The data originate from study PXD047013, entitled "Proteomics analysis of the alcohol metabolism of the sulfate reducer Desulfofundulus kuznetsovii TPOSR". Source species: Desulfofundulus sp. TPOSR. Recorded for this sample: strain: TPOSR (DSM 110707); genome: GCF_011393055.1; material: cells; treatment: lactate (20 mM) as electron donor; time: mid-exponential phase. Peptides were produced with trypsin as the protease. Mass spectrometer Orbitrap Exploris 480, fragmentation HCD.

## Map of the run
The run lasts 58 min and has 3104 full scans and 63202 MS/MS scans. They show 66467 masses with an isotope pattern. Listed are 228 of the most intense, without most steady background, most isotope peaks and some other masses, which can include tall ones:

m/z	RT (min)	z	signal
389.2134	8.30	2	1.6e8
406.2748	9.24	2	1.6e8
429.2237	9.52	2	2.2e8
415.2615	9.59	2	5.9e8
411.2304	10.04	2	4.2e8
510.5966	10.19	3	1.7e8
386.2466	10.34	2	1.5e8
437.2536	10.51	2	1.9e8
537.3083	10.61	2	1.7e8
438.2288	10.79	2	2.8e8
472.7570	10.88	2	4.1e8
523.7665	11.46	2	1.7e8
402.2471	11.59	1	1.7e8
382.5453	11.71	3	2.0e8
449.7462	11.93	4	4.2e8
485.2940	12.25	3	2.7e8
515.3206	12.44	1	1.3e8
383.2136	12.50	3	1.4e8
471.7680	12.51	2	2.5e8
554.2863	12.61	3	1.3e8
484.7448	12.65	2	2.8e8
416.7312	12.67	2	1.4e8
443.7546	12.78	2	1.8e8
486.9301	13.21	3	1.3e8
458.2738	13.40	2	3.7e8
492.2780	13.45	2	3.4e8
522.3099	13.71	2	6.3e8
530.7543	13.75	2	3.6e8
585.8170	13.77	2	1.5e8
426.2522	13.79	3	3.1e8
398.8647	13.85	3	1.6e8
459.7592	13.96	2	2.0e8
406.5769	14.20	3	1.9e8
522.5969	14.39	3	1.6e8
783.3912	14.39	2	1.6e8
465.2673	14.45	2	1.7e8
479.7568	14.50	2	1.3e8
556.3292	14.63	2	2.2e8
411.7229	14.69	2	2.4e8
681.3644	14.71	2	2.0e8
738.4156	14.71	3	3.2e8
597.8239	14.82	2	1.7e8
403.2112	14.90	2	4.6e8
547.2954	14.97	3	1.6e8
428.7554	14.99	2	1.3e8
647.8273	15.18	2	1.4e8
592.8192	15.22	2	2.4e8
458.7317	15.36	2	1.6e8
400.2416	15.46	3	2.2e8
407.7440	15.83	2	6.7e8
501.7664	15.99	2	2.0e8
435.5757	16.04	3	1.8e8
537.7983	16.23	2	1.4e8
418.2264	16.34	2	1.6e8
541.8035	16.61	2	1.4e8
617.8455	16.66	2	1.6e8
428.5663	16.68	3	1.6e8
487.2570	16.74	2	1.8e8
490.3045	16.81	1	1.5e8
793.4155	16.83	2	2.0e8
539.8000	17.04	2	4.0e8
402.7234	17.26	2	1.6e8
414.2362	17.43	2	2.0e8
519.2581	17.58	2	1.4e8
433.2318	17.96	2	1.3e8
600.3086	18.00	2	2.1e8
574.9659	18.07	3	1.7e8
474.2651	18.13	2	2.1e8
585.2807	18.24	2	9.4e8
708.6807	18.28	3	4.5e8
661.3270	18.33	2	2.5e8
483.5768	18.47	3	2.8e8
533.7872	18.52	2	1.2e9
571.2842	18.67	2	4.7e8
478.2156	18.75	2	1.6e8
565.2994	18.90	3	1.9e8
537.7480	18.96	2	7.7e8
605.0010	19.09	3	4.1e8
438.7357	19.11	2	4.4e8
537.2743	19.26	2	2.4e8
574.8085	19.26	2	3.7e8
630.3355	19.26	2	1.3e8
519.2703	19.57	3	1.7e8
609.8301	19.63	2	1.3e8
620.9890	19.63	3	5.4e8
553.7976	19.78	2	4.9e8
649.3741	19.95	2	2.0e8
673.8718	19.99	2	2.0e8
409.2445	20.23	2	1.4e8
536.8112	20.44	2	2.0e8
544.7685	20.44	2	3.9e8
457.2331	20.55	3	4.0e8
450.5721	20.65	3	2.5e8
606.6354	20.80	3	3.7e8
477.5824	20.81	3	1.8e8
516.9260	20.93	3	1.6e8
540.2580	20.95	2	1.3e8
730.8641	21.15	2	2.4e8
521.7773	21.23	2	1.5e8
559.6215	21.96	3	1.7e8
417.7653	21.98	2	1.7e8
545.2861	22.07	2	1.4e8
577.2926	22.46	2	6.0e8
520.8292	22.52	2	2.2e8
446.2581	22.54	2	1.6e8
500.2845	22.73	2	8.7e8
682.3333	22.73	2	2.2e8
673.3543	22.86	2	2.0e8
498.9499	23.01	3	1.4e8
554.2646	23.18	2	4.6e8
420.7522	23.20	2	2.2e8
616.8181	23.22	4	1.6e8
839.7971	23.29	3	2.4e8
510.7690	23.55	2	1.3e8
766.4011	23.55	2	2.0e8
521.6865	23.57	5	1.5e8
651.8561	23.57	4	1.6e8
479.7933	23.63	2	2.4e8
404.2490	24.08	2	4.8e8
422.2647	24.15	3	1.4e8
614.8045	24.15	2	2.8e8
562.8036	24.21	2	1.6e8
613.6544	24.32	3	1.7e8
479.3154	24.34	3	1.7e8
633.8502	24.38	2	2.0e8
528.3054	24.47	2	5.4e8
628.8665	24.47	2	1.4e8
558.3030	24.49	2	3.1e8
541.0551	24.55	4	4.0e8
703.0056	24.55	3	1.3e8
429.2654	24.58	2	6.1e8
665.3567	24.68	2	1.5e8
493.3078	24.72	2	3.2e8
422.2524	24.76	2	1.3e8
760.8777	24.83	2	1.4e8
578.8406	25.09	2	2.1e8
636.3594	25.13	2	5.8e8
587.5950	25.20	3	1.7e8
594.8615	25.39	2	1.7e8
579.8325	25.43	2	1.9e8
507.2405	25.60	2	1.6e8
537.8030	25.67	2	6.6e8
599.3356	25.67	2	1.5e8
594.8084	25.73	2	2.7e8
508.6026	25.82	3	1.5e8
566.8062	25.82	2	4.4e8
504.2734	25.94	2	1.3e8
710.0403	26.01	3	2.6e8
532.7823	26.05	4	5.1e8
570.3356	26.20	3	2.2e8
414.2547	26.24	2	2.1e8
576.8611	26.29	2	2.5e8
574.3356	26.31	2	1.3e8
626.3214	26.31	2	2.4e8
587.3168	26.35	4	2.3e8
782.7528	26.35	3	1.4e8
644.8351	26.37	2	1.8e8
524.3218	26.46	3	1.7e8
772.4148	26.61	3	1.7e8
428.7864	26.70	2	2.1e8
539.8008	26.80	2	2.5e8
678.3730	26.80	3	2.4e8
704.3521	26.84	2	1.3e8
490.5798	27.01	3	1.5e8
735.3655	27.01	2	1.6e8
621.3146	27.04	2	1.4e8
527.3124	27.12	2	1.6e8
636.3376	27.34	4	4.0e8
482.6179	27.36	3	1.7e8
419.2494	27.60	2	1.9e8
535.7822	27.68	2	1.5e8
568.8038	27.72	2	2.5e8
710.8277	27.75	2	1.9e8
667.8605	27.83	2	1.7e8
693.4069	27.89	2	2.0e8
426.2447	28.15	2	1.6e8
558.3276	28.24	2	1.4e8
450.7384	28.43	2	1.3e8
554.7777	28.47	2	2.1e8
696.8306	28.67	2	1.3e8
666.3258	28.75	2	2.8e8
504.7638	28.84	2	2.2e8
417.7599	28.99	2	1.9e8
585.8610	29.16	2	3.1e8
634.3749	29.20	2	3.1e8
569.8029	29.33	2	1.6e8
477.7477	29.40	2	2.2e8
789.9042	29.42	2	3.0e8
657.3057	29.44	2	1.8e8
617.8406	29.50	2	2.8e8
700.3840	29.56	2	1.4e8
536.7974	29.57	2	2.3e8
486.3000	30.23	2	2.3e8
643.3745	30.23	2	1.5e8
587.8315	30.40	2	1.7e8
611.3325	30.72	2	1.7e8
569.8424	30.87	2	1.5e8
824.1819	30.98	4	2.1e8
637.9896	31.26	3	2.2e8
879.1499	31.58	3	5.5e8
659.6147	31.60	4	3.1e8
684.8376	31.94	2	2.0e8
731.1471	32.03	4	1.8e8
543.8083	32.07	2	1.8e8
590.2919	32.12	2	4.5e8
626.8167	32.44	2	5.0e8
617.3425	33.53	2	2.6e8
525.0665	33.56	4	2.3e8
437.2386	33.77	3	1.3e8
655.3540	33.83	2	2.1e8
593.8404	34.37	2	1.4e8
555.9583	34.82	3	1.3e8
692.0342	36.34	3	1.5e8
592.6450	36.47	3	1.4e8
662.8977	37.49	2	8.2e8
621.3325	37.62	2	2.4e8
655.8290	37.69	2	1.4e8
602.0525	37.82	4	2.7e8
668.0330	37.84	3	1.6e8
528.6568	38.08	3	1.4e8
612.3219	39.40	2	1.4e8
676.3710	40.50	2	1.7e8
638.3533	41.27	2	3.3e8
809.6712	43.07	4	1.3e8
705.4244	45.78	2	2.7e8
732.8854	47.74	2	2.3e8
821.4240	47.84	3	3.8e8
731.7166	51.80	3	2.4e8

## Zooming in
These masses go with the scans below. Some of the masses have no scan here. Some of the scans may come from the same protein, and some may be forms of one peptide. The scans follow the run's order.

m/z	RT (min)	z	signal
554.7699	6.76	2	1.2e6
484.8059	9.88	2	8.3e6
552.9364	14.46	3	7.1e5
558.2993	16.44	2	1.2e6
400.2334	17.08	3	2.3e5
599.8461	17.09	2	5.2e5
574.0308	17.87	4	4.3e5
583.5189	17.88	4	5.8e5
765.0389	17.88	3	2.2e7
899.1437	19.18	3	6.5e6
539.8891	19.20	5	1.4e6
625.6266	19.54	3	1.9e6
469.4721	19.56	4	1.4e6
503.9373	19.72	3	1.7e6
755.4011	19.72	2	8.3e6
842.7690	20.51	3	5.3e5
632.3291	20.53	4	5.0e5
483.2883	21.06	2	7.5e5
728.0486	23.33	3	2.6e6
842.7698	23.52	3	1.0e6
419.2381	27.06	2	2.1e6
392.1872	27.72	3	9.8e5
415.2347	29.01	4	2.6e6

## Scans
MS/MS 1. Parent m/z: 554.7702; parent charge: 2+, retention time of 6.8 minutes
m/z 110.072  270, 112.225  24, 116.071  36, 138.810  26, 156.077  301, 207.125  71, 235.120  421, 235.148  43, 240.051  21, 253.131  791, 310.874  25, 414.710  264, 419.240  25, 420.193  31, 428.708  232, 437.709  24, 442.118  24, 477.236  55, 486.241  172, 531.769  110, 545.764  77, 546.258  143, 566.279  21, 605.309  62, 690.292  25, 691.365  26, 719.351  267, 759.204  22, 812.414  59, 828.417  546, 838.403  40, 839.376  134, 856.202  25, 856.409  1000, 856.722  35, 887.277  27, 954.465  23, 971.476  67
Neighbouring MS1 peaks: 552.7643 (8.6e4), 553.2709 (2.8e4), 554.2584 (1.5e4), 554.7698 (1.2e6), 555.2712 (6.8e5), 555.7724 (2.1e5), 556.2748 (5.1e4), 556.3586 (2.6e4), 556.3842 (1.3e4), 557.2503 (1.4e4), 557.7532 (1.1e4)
Candidates, best first:
1) VYRGENHPH (firm)
Source protein: Large ribosomal subunit protein uL13 (rplM, A0A1M6GB11, Desulfofundulus thermosubterraneus)
Annotated peaks: {"110.072": "immonium H", "156.077": "y1", "235.120": "y2-H2O", "235.148": "a2", "253.131": "y2", "419.240": "b3", "420.193": "b7-NH3++", "428.708": "b7++", "477.236": "b8++", "545.764": "parent-H2O++", "546.258": "parent-NH3++", "605.309": "b5", "690.292": "y6", "719.351": "b6", "828.417": "a7", "838.403": "b7-H2O", "839.376": "b7-NH3", "856.409": "b7"}

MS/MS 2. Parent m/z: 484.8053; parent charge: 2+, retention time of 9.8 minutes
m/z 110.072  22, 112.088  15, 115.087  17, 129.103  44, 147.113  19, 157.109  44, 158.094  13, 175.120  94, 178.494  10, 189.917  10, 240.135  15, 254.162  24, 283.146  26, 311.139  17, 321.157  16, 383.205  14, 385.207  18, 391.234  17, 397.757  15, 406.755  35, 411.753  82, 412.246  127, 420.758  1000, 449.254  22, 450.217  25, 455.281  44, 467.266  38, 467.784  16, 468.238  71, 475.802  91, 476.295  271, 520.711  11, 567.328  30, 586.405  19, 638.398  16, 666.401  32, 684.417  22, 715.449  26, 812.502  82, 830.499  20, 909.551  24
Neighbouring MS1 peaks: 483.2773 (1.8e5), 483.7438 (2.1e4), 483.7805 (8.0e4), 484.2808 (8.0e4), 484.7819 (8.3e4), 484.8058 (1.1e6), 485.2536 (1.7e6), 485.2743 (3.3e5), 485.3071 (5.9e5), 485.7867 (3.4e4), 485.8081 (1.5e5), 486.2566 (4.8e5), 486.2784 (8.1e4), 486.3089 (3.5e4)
Candidates, best first:
1) RPELAVRK (firm)
Source protein: Large ribosomal subunit protein uL13 (rplM, A0A1M6GB11, Desulfofundulus thermosubterraneus)
Annotated peaks: {"112.088": "immonium R-NH3", "129.103": "y1-H2O", "147.113": "y1", "240.135": "b4-NH3++", "254.162": "b2", "383.205": "b3", "406.755": "y7++", "411.753": "b7++", "475.802": "parent-H2O++", "476.295": "parent-NH3++", "567.328": "b5", "586.405": "y5", "638.398": "a6", "666.401": "b6", "715.449": "y6", "812.502": "y7"}

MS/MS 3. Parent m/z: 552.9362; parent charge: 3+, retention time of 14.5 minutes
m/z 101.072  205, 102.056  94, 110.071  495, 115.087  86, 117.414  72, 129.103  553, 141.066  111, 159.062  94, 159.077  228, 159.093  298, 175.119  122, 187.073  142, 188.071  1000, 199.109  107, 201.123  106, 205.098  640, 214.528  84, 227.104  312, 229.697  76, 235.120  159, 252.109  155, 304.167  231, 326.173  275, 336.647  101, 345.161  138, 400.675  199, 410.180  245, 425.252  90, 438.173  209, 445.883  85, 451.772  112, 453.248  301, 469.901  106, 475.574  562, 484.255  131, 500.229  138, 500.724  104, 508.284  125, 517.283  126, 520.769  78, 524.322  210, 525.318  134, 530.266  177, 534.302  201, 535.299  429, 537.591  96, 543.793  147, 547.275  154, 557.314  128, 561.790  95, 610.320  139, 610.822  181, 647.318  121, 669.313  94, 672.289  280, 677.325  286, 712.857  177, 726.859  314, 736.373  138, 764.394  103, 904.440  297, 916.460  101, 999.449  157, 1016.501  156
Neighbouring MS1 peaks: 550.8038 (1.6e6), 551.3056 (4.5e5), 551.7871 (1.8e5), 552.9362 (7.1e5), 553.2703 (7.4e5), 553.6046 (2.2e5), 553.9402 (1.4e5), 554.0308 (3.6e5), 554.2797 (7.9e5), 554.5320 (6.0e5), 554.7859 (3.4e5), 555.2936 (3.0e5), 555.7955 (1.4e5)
Candidates, best first:
1) GENHPHQAQKPEVW (firm)
Source protein: Large ribosomal subunit protein uL13 (rplM, A0A1M6GB11, Desulfofundulus thermosubterraneus)
Annotated peaks: {"101.072": "immonium Q", "102.056": "immonium E", "110.071": "immonium H", "159.077": "a2", "159.093": "immonium W", "187.073": "b2", "205.098": "y1", "304.167": "y2", "326.173": "int. PEV", "336.647": "b6++", "400.675": "b7++", "410.180": "a4", "425.252": "int. AQKP", "438.173": "b4", "484.255": "y8-H2O++", "500.229": "b9++", "530.266": "y4", "561.790": "y9++", "610.320": "y10++", "610.822": "y10++ M+1", "672.289": "b6", "677.325": "b12++", "726.859": "b13++", "999.449": "b9"}

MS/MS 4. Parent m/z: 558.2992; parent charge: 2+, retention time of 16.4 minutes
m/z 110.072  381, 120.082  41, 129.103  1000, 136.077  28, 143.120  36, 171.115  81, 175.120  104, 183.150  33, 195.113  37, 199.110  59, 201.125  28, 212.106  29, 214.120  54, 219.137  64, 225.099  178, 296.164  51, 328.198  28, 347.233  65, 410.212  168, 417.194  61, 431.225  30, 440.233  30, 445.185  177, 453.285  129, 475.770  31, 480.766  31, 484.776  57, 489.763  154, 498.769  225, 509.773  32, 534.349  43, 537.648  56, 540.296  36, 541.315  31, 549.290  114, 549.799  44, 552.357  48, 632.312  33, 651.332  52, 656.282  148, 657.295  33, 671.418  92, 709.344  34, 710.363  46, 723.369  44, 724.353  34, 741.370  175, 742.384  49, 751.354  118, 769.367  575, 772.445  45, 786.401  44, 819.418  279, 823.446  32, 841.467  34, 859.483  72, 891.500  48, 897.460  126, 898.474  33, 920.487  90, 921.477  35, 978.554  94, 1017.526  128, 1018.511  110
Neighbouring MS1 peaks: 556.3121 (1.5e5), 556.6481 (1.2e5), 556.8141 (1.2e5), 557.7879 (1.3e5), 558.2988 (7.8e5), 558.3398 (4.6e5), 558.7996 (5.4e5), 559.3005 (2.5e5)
Candidates, best first:
1) HSGYPGGLKVT (firm)
Source protein: Large ribosomal subunit protein uL13 (rplM, A0A1M6GB11, Desulfofundulus thermosubterraneus)
Annotated peaks: {"110.072": "immonium H", "136.077": "immonium Y", "143.120": "int. GL-CO", "171.115": "int. GL", "201.125": "y2-H2O", "212.106": "int. PGG", "219.137": "y2", "225.099": "b2", "347.233": "y3", "440.233": "b9-H2O++", "445.185": "b4", "453.285": "int. PGGLK", "480.766": "y10-H2O++", "489.763": "y10++", "498.769": "b10++", "549.290": "parent-H2O++", "552.357": "int. PGGLKV", "656.282": "b7", "671.418": "y7", "741.370": "a8", "751.354": "b8-H2O", "769.367": "b8", "891.500": "y9", "897.460": "b9"}

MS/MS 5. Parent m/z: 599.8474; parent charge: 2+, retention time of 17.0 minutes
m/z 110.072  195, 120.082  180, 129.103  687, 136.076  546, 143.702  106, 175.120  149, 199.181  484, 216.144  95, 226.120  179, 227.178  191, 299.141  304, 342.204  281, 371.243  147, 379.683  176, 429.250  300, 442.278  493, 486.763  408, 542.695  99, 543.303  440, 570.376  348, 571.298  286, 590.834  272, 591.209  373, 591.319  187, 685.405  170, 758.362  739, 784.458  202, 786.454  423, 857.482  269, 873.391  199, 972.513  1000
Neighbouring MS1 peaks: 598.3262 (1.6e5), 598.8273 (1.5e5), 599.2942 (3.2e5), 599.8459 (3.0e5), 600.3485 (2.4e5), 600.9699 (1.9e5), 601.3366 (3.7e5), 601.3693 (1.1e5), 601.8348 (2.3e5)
Candidates, best first:
1) ILDATDKPLGR (firm)
Source protein: Large ribosomal subunit protein uL13 (rplM, A0A1M6GB11, Desulfofundulus thermosubterraneus)
Annotated peaks: {"175.120": "y1", "199.181": "a2", "227.178": "b2", "342.204": "b3", "429.250": "y8++", "442.278": "y4", "486.763": "y9++", "543.303": "y10++", "570.376": "y5", "590.834": "parent-H2O++", "685.405": "y6", "786.454": "y7", "857.482": "y8", "972.513": "y9"}

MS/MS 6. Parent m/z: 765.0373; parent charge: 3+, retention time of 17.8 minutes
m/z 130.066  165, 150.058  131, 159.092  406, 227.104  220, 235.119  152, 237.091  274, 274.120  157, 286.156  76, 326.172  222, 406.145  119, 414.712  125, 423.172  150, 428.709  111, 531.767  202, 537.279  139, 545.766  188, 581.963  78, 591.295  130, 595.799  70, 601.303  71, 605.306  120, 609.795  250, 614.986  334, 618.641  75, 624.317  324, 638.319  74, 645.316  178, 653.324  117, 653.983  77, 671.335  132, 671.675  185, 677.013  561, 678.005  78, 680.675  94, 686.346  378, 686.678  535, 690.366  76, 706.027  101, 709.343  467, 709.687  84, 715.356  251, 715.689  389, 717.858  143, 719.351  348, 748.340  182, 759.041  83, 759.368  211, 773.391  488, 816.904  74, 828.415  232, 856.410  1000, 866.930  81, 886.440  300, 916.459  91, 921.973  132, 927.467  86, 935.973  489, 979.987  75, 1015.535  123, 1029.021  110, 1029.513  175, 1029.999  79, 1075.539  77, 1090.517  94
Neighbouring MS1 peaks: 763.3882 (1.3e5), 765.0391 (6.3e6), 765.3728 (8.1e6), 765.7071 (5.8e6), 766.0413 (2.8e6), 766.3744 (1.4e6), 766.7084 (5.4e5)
Against scan 1, the neutral mass is about 1184.56 Da heavier. The peaks in common include scan 1's b5, b6, b7 and b7++.
Candidates, best first:
1) VYRGENHPHQAQKPEVWSM (firm)
Source protein: Large ribosomal subunit protein uL13 (rplM, A0A1M6GB11, Desulfofundulus thermosubterraneus)
Annotated peaks: {"150.058": "y1", "159.092": "immonium W", "227.104": "int. PE", "235.119": "int. HP", "237.091": "y2", "274.120": "int. WS", "286.156": "int. VW", "326.172": "int. PEV", "423.172": "y3", "428.709": "b7++", "545.766": "b9++", "605.306": "b5", "609.795": "b10++", "645.316": "b11++", "709.343": "b12++", "719.351": "b6", "748.340": "y6", "759.041": "parent-H2O+++", "759.368": "parent-NH3+++", "773.391": "b13++", "828.415": "a7", "856.410": "b7", "886.440": "b15++", "927.467": "b16-NH3++", "935.973": "b16++", "1029.021": "b17++", "1075.539": "y9", "1090.517": "b9"}

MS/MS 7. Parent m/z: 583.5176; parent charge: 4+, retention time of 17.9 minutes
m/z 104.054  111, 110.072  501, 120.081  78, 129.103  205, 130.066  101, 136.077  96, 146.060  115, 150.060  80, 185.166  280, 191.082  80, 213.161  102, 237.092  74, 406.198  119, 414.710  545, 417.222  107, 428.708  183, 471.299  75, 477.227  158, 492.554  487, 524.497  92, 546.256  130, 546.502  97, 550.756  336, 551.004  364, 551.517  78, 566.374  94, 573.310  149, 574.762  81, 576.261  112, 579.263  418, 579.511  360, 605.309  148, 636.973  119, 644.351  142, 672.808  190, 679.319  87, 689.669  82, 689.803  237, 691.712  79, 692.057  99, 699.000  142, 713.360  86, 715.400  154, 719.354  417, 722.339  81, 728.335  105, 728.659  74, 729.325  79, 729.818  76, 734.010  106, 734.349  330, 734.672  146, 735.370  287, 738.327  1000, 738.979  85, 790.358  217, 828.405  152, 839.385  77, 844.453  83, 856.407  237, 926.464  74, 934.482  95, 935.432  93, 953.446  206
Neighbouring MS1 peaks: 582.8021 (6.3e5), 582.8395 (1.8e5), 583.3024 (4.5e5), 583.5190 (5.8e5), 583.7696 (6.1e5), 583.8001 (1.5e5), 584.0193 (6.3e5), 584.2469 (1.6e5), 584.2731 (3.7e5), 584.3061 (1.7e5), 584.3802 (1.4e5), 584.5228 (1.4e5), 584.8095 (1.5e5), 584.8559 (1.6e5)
Candidates, best first:
1) VYRGENHPHQAQKPEVWSM with a calcium ion in place of two protons (+37.947 Da); the site is not settled (tentative)
Source protein: Large ribosomal subunit protein uL13 (rplM, A0A1M6GB11, Desulfofundulus thermosubterraneus), if the peptide is right
Annotated peaks: {"104.054": "immonium M", "110.072": "immonium H", "136.077": "immonium Y", "150.060": "y1", "237.092": "y2", "428.708": "b7++", "477.227": "b8++", "492.554": "y12+++", "576.261": "y14+++", "579.263": "parent-NH3++++", "579.511": "parent-NH3++++ M+1", "605.309": "b5", "636.973": "b16+++", "689.803": "y11++", "699.000": "b17+++", "719.354": "b6", "729.325": "y12-H2O++", "729.818": "y12-NH3++", "738.327": "y12++", "839.385": "b7-NH3", "856.407": "b7", "935.432": "b8-H2O", "953.446": "b8"}

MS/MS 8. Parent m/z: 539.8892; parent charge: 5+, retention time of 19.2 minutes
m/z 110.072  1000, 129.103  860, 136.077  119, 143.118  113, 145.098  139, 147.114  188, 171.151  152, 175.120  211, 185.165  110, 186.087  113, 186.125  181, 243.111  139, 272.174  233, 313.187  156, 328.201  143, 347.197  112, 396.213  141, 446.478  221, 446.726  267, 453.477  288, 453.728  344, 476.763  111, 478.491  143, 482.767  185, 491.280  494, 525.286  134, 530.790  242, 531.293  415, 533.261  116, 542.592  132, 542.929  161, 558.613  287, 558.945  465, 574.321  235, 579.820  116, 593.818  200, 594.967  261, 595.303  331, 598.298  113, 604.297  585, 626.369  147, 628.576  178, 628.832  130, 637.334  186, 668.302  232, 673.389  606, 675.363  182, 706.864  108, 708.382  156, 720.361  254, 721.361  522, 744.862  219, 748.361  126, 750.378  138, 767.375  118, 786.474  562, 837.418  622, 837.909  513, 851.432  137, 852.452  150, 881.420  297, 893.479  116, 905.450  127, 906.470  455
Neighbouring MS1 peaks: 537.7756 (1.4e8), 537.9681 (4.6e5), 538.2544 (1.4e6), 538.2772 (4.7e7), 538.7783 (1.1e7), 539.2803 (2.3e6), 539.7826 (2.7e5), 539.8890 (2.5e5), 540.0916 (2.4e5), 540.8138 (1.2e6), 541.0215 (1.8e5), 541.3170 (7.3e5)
Candidates, best first:
1) GKHRPQFTPHVDTGDHVIVINAEK (good)
Source protein: Large ribosomal subunit protein uL13 (rplM, A0A1M6GB11, Desulfofundulus thermosubterraneus)
Annotated peaks: {"110.072": "immonium H", "129.103": "y1-H2O", "147.114": "y1", "186.125": "b2", "347.197": "y3", "396.213": "b10+++", "476.763": "b8++", "525.286": "b9++", "558.613": "b15+++", "558.945": "b15+++ M+1", "574.321": "y5", "593.818": "b10++", "604.297": "b16+++", "673.389": "y6", "786.474": "y7", "837.418": "b15++"}

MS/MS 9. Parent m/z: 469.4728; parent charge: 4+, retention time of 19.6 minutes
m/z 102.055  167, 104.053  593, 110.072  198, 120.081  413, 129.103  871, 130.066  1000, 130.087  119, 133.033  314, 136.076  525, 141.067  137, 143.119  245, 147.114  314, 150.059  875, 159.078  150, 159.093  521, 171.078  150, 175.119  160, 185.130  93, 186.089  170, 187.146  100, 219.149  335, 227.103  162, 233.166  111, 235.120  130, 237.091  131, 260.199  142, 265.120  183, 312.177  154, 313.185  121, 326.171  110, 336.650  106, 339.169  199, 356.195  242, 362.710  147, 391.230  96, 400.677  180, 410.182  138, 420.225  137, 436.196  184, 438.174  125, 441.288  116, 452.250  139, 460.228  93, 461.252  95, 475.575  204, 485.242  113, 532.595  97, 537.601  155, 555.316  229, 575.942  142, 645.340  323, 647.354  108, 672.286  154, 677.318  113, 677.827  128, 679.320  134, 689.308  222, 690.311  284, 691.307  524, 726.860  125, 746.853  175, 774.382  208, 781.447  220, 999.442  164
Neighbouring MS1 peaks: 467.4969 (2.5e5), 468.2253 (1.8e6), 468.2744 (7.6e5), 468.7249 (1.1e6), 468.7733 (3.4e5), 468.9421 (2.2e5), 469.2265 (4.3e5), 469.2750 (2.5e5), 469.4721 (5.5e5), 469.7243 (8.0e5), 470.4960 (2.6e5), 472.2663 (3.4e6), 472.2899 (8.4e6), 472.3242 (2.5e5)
Against scan 3, this peptide measures about 218.08 Da heavier. Shared peaks include that scan's b4, b6, b6++, b7++, b9, b12++ and b13++.
Candidates, best first:
1) GENHPHQAQKPEVWSM (firm)
Source protein: Large ribosomal subunit protein uL13 (rplM, A0A1M6GB11, Desulfofundulus thermosubterraneus)
Annotated peaks: {"102.055": "immonium E", "104.053": "immonium M", "110.072": "immonium H", "150.059": "y1", "159.078": "a2", "159.093": "immonium W", "237.091": "y2", "326.171": "int. PEV", "336.650": "b6++", "400.677": "b7++", "410.182": "a4", "436.196": "b8++", "438.174": "b4", "575.942": "b15+++", "672.286": "b6", "677.318": "b12++", "726.860": "b13++", "999.442": "b9"}

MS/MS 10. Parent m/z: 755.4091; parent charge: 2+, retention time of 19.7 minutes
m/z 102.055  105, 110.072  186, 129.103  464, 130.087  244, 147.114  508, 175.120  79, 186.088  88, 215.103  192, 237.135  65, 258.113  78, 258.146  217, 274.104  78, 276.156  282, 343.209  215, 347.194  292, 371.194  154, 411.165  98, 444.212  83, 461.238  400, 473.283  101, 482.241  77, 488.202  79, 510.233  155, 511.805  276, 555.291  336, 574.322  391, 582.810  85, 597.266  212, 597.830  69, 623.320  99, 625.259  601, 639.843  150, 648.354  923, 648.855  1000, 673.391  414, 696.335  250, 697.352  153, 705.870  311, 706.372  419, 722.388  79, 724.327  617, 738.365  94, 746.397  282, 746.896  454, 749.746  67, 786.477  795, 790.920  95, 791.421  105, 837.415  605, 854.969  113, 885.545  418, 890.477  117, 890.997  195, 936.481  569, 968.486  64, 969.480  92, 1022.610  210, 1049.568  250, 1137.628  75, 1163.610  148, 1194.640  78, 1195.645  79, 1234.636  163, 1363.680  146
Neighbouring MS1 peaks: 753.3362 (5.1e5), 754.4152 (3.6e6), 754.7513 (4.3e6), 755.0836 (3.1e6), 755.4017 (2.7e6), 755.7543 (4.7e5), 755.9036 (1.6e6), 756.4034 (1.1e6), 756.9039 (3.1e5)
Against scan 8, the neutral mass is about 1185.61 Da lighter. Recurring here: that scan's y1, y3, y5, y6 and y7.
Candidates, best first:
1) VDTGDHVIVINAEK (good)
Source protein: Large ribosomal subunit protein uL13 (rplM, A0A1M6GB11, Desulfofundulus thermosubterraneus)
Annotated peaks: {"102.055": "immonium E", "110.072": "immonium H", "129.103": "y1-H2O", "130.087": "y1-NH3", "147.114": "y1", "186.088": "int. NA", "215.103": "b2", "237.135": "int. HV", "258.146": "y2-H2O", "274.104": "int. DTG", "276.156": "y2", "347.194": "y3", "411.165": "int. TGDH", "444.212": "y4-NH3", "461.238": "y4", "488.202": "b5", "511.805": "y9++", "574.322": "y5", "597.266": "a6", "597.830": "y11++", "625.259": "b6", "639.843": "y12-NH3++", "648.354": "y12++", "648.855": "y12++ M+1", "673.391": "y6", "696.335": "a7", "697.352": "y13-NH3++", "705.870": "y13++", "706.372": "y13++ M+1", "724.327": "b7", "746.397": "parent-H2O++", "746.896": "parent-NH3++", "786.477": "y7", "837.415": "b8", "885.545": "y8", "936.481": "b9", "1022.610": "y9", "1049.568": "b10", "1137.628": "y10", "1163.610": "b11", "1194.640": "y11", "1195.645": "y11 M+1", "1234.636": "b12", "1363.680": "b13"}

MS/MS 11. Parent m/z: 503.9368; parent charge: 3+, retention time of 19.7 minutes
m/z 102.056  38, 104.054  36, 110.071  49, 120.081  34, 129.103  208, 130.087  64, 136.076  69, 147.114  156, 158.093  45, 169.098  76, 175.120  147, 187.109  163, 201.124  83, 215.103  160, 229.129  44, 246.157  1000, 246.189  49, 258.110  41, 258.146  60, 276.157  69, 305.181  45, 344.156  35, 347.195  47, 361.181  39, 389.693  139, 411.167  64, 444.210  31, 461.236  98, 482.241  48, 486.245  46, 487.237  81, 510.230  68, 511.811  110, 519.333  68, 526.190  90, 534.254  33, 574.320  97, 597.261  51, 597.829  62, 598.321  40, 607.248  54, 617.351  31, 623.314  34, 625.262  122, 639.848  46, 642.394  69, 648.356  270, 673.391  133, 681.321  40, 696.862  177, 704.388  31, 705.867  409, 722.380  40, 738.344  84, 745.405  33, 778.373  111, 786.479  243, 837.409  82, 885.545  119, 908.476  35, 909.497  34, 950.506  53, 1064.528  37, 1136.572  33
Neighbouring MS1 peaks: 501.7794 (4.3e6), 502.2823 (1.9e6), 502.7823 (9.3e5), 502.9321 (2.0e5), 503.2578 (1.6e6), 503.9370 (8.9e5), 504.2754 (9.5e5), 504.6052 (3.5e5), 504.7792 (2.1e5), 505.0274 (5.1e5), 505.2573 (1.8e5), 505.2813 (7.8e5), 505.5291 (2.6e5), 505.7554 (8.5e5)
Same neutral mass as scan 10, at another charge and at about the same time. Recurring here: scan 10's y5, y6, y7, y8, y9++, y11++, y12++ and y13++.
Candidates, best first:
1) VDTGDHVIVINAEK (firm)
Source protein: Large ribosomal subunit protein uL13 (rplM, A0A1M6GB11, Desulfofundulus thermosubterraneus)
Annotated peaks: {"102.056": "immonium E", "110.071": "immonium H", "129.103": "y1-H2O", "130.087": "y1-NH3", "147.114": "y1", "187.109": "a2", "215.103": "b2", "258.146": "y2-H2O", "276.157": "y2", "347.195": "y3", "411.167": "int. TGDH", "444.210": "y4-NH3", "461.236": "y4", "511.811": "y9++", "574.320": "y5", "597.829": "y11++", "607.248": "b6-H2O", "625.262": "b6", "639.848": "y12-NH3++", "648.356": "y12++", "673.391": "y6", "696.862": "y13-H2O++", "705.867": "y13++", "786.479": "y7", "837.409": "b8", "885.545": "y8"}

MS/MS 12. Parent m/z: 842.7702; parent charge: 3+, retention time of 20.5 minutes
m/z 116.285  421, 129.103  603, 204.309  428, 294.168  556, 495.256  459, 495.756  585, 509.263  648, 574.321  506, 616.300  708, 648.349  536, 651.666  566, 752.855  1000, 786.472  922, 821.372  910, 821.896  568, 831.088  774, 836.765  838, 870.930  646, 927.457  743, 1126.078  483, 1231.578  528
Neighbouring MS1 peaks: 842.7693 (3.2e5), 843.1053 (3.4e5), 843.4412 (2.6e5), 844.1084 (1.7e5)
Candidates, best first:
1) HRPQFTPH(ox)VDTGDHVIVINAEK (speculative)
2) HRP(ox)QFTPHVDTGDHVIVINAEK (speculative)
3) HRPQFTP(ox)HVDTGDHVIVINAEK (speculative)
Too few site-determining ions to place the modification firmly.
Source protein: Large ribosomal subunit protein uL13 (rplM, A0A1M6GB11, Desulfofundulus thermosubterraneus), if the peptide is right
Annotated peaks under the best match: {"129.103": "y1-H2O", "294.168": "b2", "509.263": "b8++", "574.321": "y5", "616.300": "b10++", "648.349": "y12++", "752.855": "b13++", "786.472": "y7", "821.372": "b14++", "836.765": "parent-H2O+++", "870.930": "b15++", "927.457": "b16++", "1126.078": "b20++", "1231.578": "b10"}

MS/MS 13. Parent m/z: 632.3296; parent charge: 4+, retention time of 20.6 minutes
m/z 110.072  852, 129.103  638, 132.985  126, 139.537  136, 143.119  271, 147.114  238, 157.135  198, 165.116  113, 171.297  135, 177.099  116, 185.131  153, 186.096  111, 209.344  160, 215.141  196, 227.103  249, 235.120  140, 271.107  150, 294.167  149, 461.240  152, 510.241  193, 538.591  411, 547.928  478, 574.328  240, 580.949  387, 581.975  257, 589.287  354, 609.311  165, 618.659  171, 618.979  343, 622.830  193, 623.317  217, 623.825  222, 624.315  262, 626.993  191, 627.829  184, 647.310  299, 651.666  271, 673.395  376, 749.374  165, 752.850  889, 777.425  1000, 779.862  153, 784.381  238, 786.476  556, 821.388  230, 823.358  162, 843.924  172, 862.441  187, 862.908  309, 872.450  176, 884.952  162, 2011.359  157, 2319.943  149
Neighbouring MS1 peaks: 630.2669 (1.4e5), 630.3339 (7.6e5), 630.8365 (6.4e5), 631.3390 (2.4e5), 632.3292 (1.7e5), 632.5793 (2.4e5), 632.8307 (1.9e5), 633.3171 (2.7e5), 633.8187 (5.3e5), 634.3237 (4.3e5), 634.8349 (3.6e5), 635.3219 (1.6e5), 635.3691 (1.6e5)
Candidates, best first:
1) HRP(ox)QFTPHVDTGDHVIVINAEK (speculative)
2) HRPQFTPH(ox)VDTGDHVIVINAEK (speculative)
3) HRPQFTP(ox)HVDTGDHVIVINAEK (speculative)
Too few site-determining ions to place the modification firmly.
Source protein: Large ribosomal subunit protein uL13 (rplM, A0A1M6GB11, Desulfofundulus thermosubterraneus), if the peptide is right
Annotated peaks under the best match: {"110.072": "immonium H", "129.103": "y1-H2O", "147.114": "y1", "294.167": "b2", "461.240": "y4", "547.928": "b14+++", "574.328": "y5", "580.949": "b15+++", "581.975": "y16+++", "627.829": "parent-H2O++++", "651.666": "b17+++", "673.395": "y6", "752.850": "b13++", "786.476": "y7", "821.388": "b14++", "862.441": "b7-H2O", "872.450": "y16++"}

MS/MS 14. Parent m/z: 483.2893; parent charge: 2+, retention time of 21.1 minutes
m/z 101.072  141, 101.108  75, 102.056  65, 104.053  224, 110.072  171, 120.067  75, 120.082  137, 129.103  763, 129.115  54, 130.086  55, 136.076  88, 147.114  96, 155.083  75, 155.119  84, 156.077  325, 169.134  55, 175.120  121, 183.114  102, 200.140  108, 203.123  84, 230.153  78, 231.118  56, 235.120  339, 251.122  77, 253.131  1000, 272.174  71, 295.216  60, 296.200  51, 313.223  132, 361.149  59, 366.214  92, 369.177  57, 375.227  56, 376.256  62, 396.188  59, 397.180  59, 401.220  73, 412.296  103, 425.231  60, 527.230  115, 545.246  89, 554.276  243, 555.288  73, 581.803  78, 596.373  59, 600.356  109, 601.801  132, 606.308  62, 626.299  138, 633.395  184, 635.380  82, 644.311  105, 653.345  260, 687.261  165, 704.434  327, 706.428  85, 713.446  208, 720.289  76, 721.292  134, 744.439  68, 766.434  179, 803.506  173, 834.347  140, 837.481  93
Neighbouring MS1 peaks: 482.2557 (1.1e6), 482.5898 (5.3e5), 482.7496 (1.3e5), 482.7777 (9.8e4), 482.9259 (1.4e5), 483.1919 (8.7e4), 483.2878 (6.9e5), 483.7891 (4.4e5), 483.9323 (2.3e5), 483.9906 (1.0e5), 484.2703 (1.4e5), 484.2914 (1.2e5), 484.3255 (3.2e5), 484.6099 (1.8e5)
Candidates, best first:
1) KAIVGMLPH (good)
Source protein: Large ribosomal subunit protein uL13 (rplM, A0A1M6GB11, Desulfofundulus thermosubterraneus)
Annotated peaks: {"101.108": "a1", "104.053": "immonium M", "110.072": "immonium H", "156.077": "y1", "183.114": "b2-NH3", "200.140": "b2", "235.120": "y2-H2O", "253.131": "y2", "295.216": "b3-H2O", "296.200": "b3-NH3", "313.223": "b3", "366.214": "y3", "401.220": "int. IVGM", "412.296": "b4", "554.276": "y5", "600.356": "b6", "653.345": "y6", "713.446": "b7", "766.434": "y7", "837.481": "y8"}

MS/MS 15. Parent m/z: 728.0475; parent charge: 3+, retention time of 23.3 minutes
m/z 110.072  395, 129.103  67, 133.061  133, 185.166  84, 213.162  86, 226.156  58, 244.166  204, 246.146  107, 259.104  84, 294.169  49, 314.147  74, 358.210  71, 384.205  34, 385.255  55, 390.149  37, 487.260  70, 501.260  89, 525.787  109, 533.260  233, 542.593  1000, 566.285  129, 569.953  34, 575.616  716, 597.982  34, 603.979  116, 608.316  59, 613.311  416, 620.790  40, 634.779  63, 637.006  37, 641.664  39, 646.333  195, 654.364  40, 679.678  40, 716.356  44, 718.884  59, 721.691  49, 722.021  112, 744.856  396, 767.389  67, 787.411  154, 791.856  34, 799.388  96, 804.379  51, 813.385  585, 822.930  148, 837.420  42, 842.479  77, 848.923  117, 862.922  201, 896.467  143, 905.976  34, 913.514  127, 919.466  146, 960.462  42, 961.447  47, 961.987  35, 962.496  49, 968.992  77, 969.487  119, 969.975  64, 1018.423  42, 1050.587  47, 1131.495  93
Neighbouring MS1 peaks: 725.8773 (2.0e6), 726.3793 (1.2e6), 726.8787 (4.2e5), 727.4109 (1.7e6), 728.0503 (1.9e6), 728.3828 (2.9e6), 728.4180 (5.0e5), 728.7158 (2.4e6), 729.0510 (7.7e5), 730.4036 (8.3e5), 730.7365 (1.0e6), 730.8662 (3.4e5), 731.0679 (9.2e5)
Candidates, best first:
1) HRPQFTPHVDTGDHVIVIN (firm)
Source protein: Large ribosomal subunit protein uL13 (rplM, A0A1M6GB11, Desulfofundulus thermosubterraneus)
Annotated peaks: {"110.072": "immonium H", "133.061": "y1", "246.146": "y2", "294.169": "b2", "384.205": "b6++", "501.260": "b8++", "533.260": "y10-NH3++", "608.316": "b10++", "744.856": "b13++", "767.389": "b6", "804.379": "b14-H2O++", "813.385": "b14++", "862.922": "b15++", "896.467": "y16++", "919.466": "b16++", "968.992": "b17++", "969.487": "b17++ M+1"}

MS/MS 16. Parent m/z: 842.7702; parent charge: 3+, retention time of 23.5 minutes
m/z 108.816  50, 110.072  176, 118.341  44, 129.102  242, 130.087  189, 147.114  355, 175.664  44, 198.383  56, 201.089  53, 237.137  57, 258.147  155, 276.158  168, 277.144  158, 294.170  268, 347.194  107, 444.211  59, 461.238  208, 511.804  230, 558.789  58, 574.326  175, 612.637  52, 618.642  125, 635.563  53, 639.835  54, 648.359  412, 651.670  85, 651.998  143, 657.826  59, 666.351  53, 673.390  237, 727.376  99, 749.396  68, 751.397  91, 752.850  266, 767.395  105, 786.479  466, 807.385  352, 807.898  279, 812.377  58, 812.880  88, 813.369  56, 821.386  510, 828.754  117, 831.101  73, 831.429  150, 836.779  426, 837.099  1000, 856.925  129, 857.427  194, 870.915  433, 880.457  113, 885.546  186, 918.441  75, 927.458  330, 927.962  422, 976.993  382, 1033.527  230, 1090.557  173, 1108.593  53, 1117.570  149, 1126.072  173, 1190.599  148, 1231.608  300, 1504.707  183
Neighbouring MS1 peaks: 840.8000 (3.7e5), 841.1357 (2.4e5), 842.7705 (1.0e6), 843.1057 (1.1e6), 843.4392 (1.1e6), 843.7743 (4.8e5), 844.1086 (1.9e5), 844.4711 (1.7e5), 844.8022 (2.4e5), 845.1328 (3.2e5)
Against scan 8, this peptide measures about 169.12 Da lighter. Recurring here: that scan's y1, y3, y5, y6 and y7. Moved by the same mass, divided by the ion's charge: that scan's b15++ to 752.850 (b13++ here).
Candidates, best first:
1) HRPQFTPH(ox)VDTGDHVIVINAEK (fair)
Source protein: Large ribosomal subunit protein uL13 (rplM, A0A1M6GB11, Desulfofundulus thermosubterraneus), if the peptide is right
Annotated peaks: {"110.072": "immonium H", "129.102": "y1-H2O", "130.087": "y1-NH3", "147.114": "y1", "201.089": "int. AE", "237.137": "int. HV", "258.147": "y2-H2O", "276.158": "y2", "277.144": "b2-NH3", "294.170": "b2", "347.194": "y3", "444.211": "y4-NH3", "461.238": "y4", "511.804": "y9++", "558.789": "b9++", "574.326": "y5", "639.835": "y12-NH3++", "648.359": "y12++", "657.826": "b11-H2O++", "666.351": "b5", "673.390": "y6", "749.396": "b6-H2O", "752.850": "b13++", "767.395": "b6", "786.479": "y7", "812.377": "b14-H2O++", "812.880": "b14-NH3++", "821.386": "b14++", "836.779": "parent-H2O+++", "837.099": "parent-NH3+++", "870.915": "b15++", "880.457": "y16++", "885.546": "y8", "918.441": "b16-H2O++", "927.458": "b16++", "927.962": "b16++ M+1", "976.993": "b17++", "1033.527": "b18++", "1090.557": "b19++", "1117.570": "b20-NH3++", "1126.072": "b20++", "1190.599": "b21++", "1231.608": "b10", "1504.707": "b13"}

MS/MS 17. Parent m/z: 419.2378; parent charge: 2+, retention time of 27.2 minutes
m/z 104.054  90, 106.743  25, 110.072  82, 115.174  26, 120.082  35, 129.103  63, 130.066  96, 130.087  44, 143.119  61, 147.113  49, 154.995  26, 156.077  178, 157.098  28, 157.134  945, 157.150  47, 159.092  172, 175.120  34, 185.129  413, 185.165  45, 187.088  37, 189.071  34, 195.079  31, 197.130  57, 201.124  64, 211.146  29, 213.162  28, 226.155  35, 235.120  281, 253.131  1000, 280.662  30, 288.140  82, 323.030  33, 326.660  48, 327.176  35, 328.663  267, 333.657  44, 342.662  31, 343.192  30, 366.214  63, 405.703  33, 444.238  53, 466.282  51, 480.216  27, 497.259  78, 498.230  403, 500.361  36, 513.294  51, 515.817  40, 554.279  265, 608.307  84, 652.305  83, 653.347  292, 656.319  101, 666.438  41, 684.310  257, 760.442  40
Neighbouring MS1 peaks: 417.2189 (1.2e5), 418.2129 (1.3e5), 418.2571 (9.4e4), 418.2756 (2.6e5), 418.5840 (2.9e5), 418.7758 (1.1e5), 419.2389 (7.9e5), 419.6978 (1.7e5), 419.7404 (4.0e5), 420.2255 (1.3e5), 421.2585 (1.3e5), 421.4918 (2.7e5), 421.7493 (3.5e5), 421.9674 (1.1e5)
Relative to scan 14, this peptide measures about 128.10 Da lighter. The peaks in common include scan 14's y1, y2, y3, y5 and y6.
Candidates, best first:
1) AIVGMLPH (firm)
Source protein: Large ribosomal subunit protein uL13 (rplM, A0A1M6GB11, Desulfofundulus thermosubterraneus)
Annotated peaks: {"104.054": "immonium M", "110.072": "immonium H", "129.103": "int. VG-CO", "156.077": "y1", "157.098": "int. VG", "157.134": "a2", "185.129": "b2", "185.165": "int. IV-CO", "189.071": "int. GM", "211.146": "int. LP", "213.162": "int. IV", "235.120": "y2-H2O", "253.131": "y2", "288.140": "int. VGM", "327.176": "y6++", "366.214": "y3", "497.259": "y4", "554.279": "y5", "653.347": "y6"}

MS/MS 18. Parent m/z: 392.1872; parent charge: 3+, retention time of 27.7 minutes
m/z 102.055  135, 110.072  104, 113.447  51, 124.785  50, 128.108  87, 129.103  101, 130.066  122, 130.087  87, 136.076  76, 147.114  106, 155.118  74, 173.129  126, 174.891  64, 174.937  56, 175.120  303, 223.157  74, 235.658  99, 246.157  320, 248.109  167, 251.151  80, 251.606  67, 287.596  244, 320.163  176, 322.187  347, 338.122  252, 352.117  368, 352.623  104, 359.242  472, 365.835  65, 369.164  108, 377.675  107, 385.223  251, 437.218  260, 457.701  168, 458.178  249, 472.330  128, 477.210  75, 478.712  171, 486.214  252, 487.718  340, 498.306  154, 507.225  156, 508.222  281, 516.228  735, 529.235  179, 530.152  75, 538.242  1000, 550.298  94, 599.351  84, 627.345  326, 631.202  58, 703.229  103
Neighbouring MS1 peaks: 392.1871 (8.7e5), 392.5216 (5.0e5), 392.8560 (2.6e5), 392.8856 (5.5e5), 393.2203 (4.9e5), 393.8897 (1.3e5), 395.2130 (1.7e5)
Candidates, best first:
1) VTGYDELLAR with a calcium ion in place of two protons (+37.947 Da) (unlocalised) (good)
Source protein: Large ribosomal subunit protein uL13 (rplM, A0A1M6GB11, Desulfofundulus thermosubterraneus)
Annotated peaks: {"136.076": "immonium Y", "173.129": "a2", "175.120": "y1", "246.157": "y2", "320.163": "y5++", "359.242": "y3", "369.164": "y6-NH3++", "377.675": "y6++", "472.330": "y4", "478.712": "y8-H2O++", "487.718": "y8++", "529.235": "y9-H2O++", "538.242": "y9++", "703.229": "b6"}

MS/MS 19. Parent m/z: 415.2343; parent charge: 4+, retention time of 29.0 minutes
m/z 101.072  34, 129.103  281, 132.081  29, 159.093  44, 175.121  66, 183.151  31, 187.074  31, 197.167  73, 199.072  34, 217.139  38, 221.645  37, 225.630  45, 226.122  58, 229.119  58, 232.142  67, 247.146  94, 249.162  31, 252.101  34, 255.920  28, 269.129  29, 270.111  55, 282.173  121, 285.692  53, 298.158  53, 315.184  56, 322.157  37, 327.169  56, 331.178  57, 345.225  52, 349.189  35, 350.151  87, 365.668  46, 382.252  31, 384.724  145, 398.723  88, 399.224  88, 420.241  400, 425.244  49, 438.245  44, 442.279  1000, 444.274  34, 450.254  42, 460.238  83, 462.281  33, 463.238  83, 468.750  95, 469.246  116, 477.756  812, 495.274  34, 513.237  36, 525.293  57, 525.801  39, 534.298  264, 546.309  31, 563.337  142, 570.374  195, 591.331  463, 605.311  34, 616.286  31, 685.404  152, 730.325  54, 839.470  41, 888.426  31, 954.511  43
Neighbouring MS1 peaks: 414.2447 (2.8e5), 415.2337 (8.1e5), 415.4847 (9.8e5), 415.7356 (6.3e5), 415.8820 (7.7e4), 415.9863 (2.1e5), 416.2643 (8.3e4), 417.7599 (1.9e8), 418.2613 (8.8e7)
Against scan 5, this peptide measures about 459.23 Da heavier. The peaks in common include scan 5's y1, y4, y5 and y6.
Candidates, best first:
1) KWYILDAT(-h2o)DKPLGR (good)
Source protein: Large ribosomal subunit protein uL13 (rplM, A0A1M6GB11, Desulfofundulus thermosubterraneus)
Annotated peaks: {"159.093": "immonium W", "175.121": "y1", "187.074": "int. DA", "199.072": "int. T(-h2o)D", "221.645": "y4++", "229.119": "int. LD", "232.142": "y2", "252.101": "int. DAT(-h2o)-H2O", "270.111": "int. DAT(-h2o)", "285.692": "y5++", "298.158": "b2-NH3", "315.184": "b2", "322.157": "int. WY-CO", "327.169": "int. T(-h2o)DK", "345.225": "y3", "350.151": "int. WY", "384.724": "y7++", "420.241": "y8++", "442.279": "y4", "450.254": "a3", "460.238": "b3-H2O", "463.238": "int. WYI", "468.750": "y9-H2O++", "469.246": "y9-NH3++", "477.756": "y9++", "495.274": "b13+++", "525.293": "y10-H2O++", "534.298": "y10++", "563.337": "a4", "570.374": "y5", "591.331": "b4", "685.404": "y6", "839.470": "y8", "954.511": "y9"}

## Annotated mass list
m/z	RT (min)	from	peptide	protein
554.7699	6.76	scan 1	VYRGENHPH	rplM
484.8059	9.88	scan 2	RPELAVRK	rplM
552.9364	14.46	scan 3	GENHPHQAQKPEVW	rplM
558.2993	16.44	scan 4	HSGYPGGLKVT	rplM
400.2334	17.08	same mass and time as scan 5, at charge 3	ILDATDKPLGR	rplM
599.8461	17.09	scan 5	ILDATDKPLGR	rplM
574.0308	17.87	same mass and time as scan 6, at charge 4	VYRGENHPHQAQKPEVWSM	rplM
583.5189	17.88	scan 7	VYRGENHPHQAQKPEVWSM, carrying a calcium ion in place of two protons (+37.947 Da) at an undetermined site (only a guess)	rplM, if the peptide is right
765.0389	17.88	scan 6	VYRGENHPHQAQKPEVWSM	rplM
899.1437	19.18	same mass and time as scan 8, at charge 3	GKHRPQFTPHVDTGDHVIVINAEK	rplM
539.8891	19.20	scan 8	GKHRPQFTPHVDTGDHVIVINAEK	rplM
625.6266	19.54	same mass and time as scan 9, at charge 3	GENHPHQAQKPEVWSM	rplM
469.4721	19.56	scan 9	GENHPHQAQKPEVWSM	rplM
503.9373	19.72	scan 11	VDTGDHVIVINAEK	rplM
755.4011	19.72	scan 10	VDTGDHVIVINAEK	rplM
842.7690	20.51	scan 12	HRPQFTPH(ox)VDTGDHVIVINAEK (only a guess)	rplM, if the peptide is right
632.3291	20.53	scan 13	HRP(ox)QFTPHVDTGDHVIVINAEK (only a guess)	rplM, if the peptide is right
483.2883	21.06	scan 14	KAIVGMLPH	rplM
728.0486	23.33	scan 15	HRPQFTPHVDTGDHVIVIN	rplM
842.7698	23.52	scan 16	HRPQFTPH(ox)VDTGDHVIVINAEK (uncertain)	rplM, if the peptide is right
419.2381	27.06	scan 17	AIVGMLPH	rplM
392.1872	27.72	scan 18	VTGYDELLAR plus a calcium ion in place of two protons (+37.947 Da), site not determined	rplM
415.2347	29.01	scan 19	KWYILDAT(-h2o)DKPLGR	rplM

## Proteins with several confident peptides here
- Scans 1, 2, 3, 4, 5, 6, 8, 9, 10, 11, 14, 15, 17, 18 and 19: 14 peptides of Large ribosomal subunit protein uL13 (rplM, A0A1M6GB11, Desulfofundulus thermosubterraneus). These scans cover residues 15-28, 39-62, 78-112 and 125-143 of its 143 residues. Scans 7, 12, 13 and 16 may belong here too.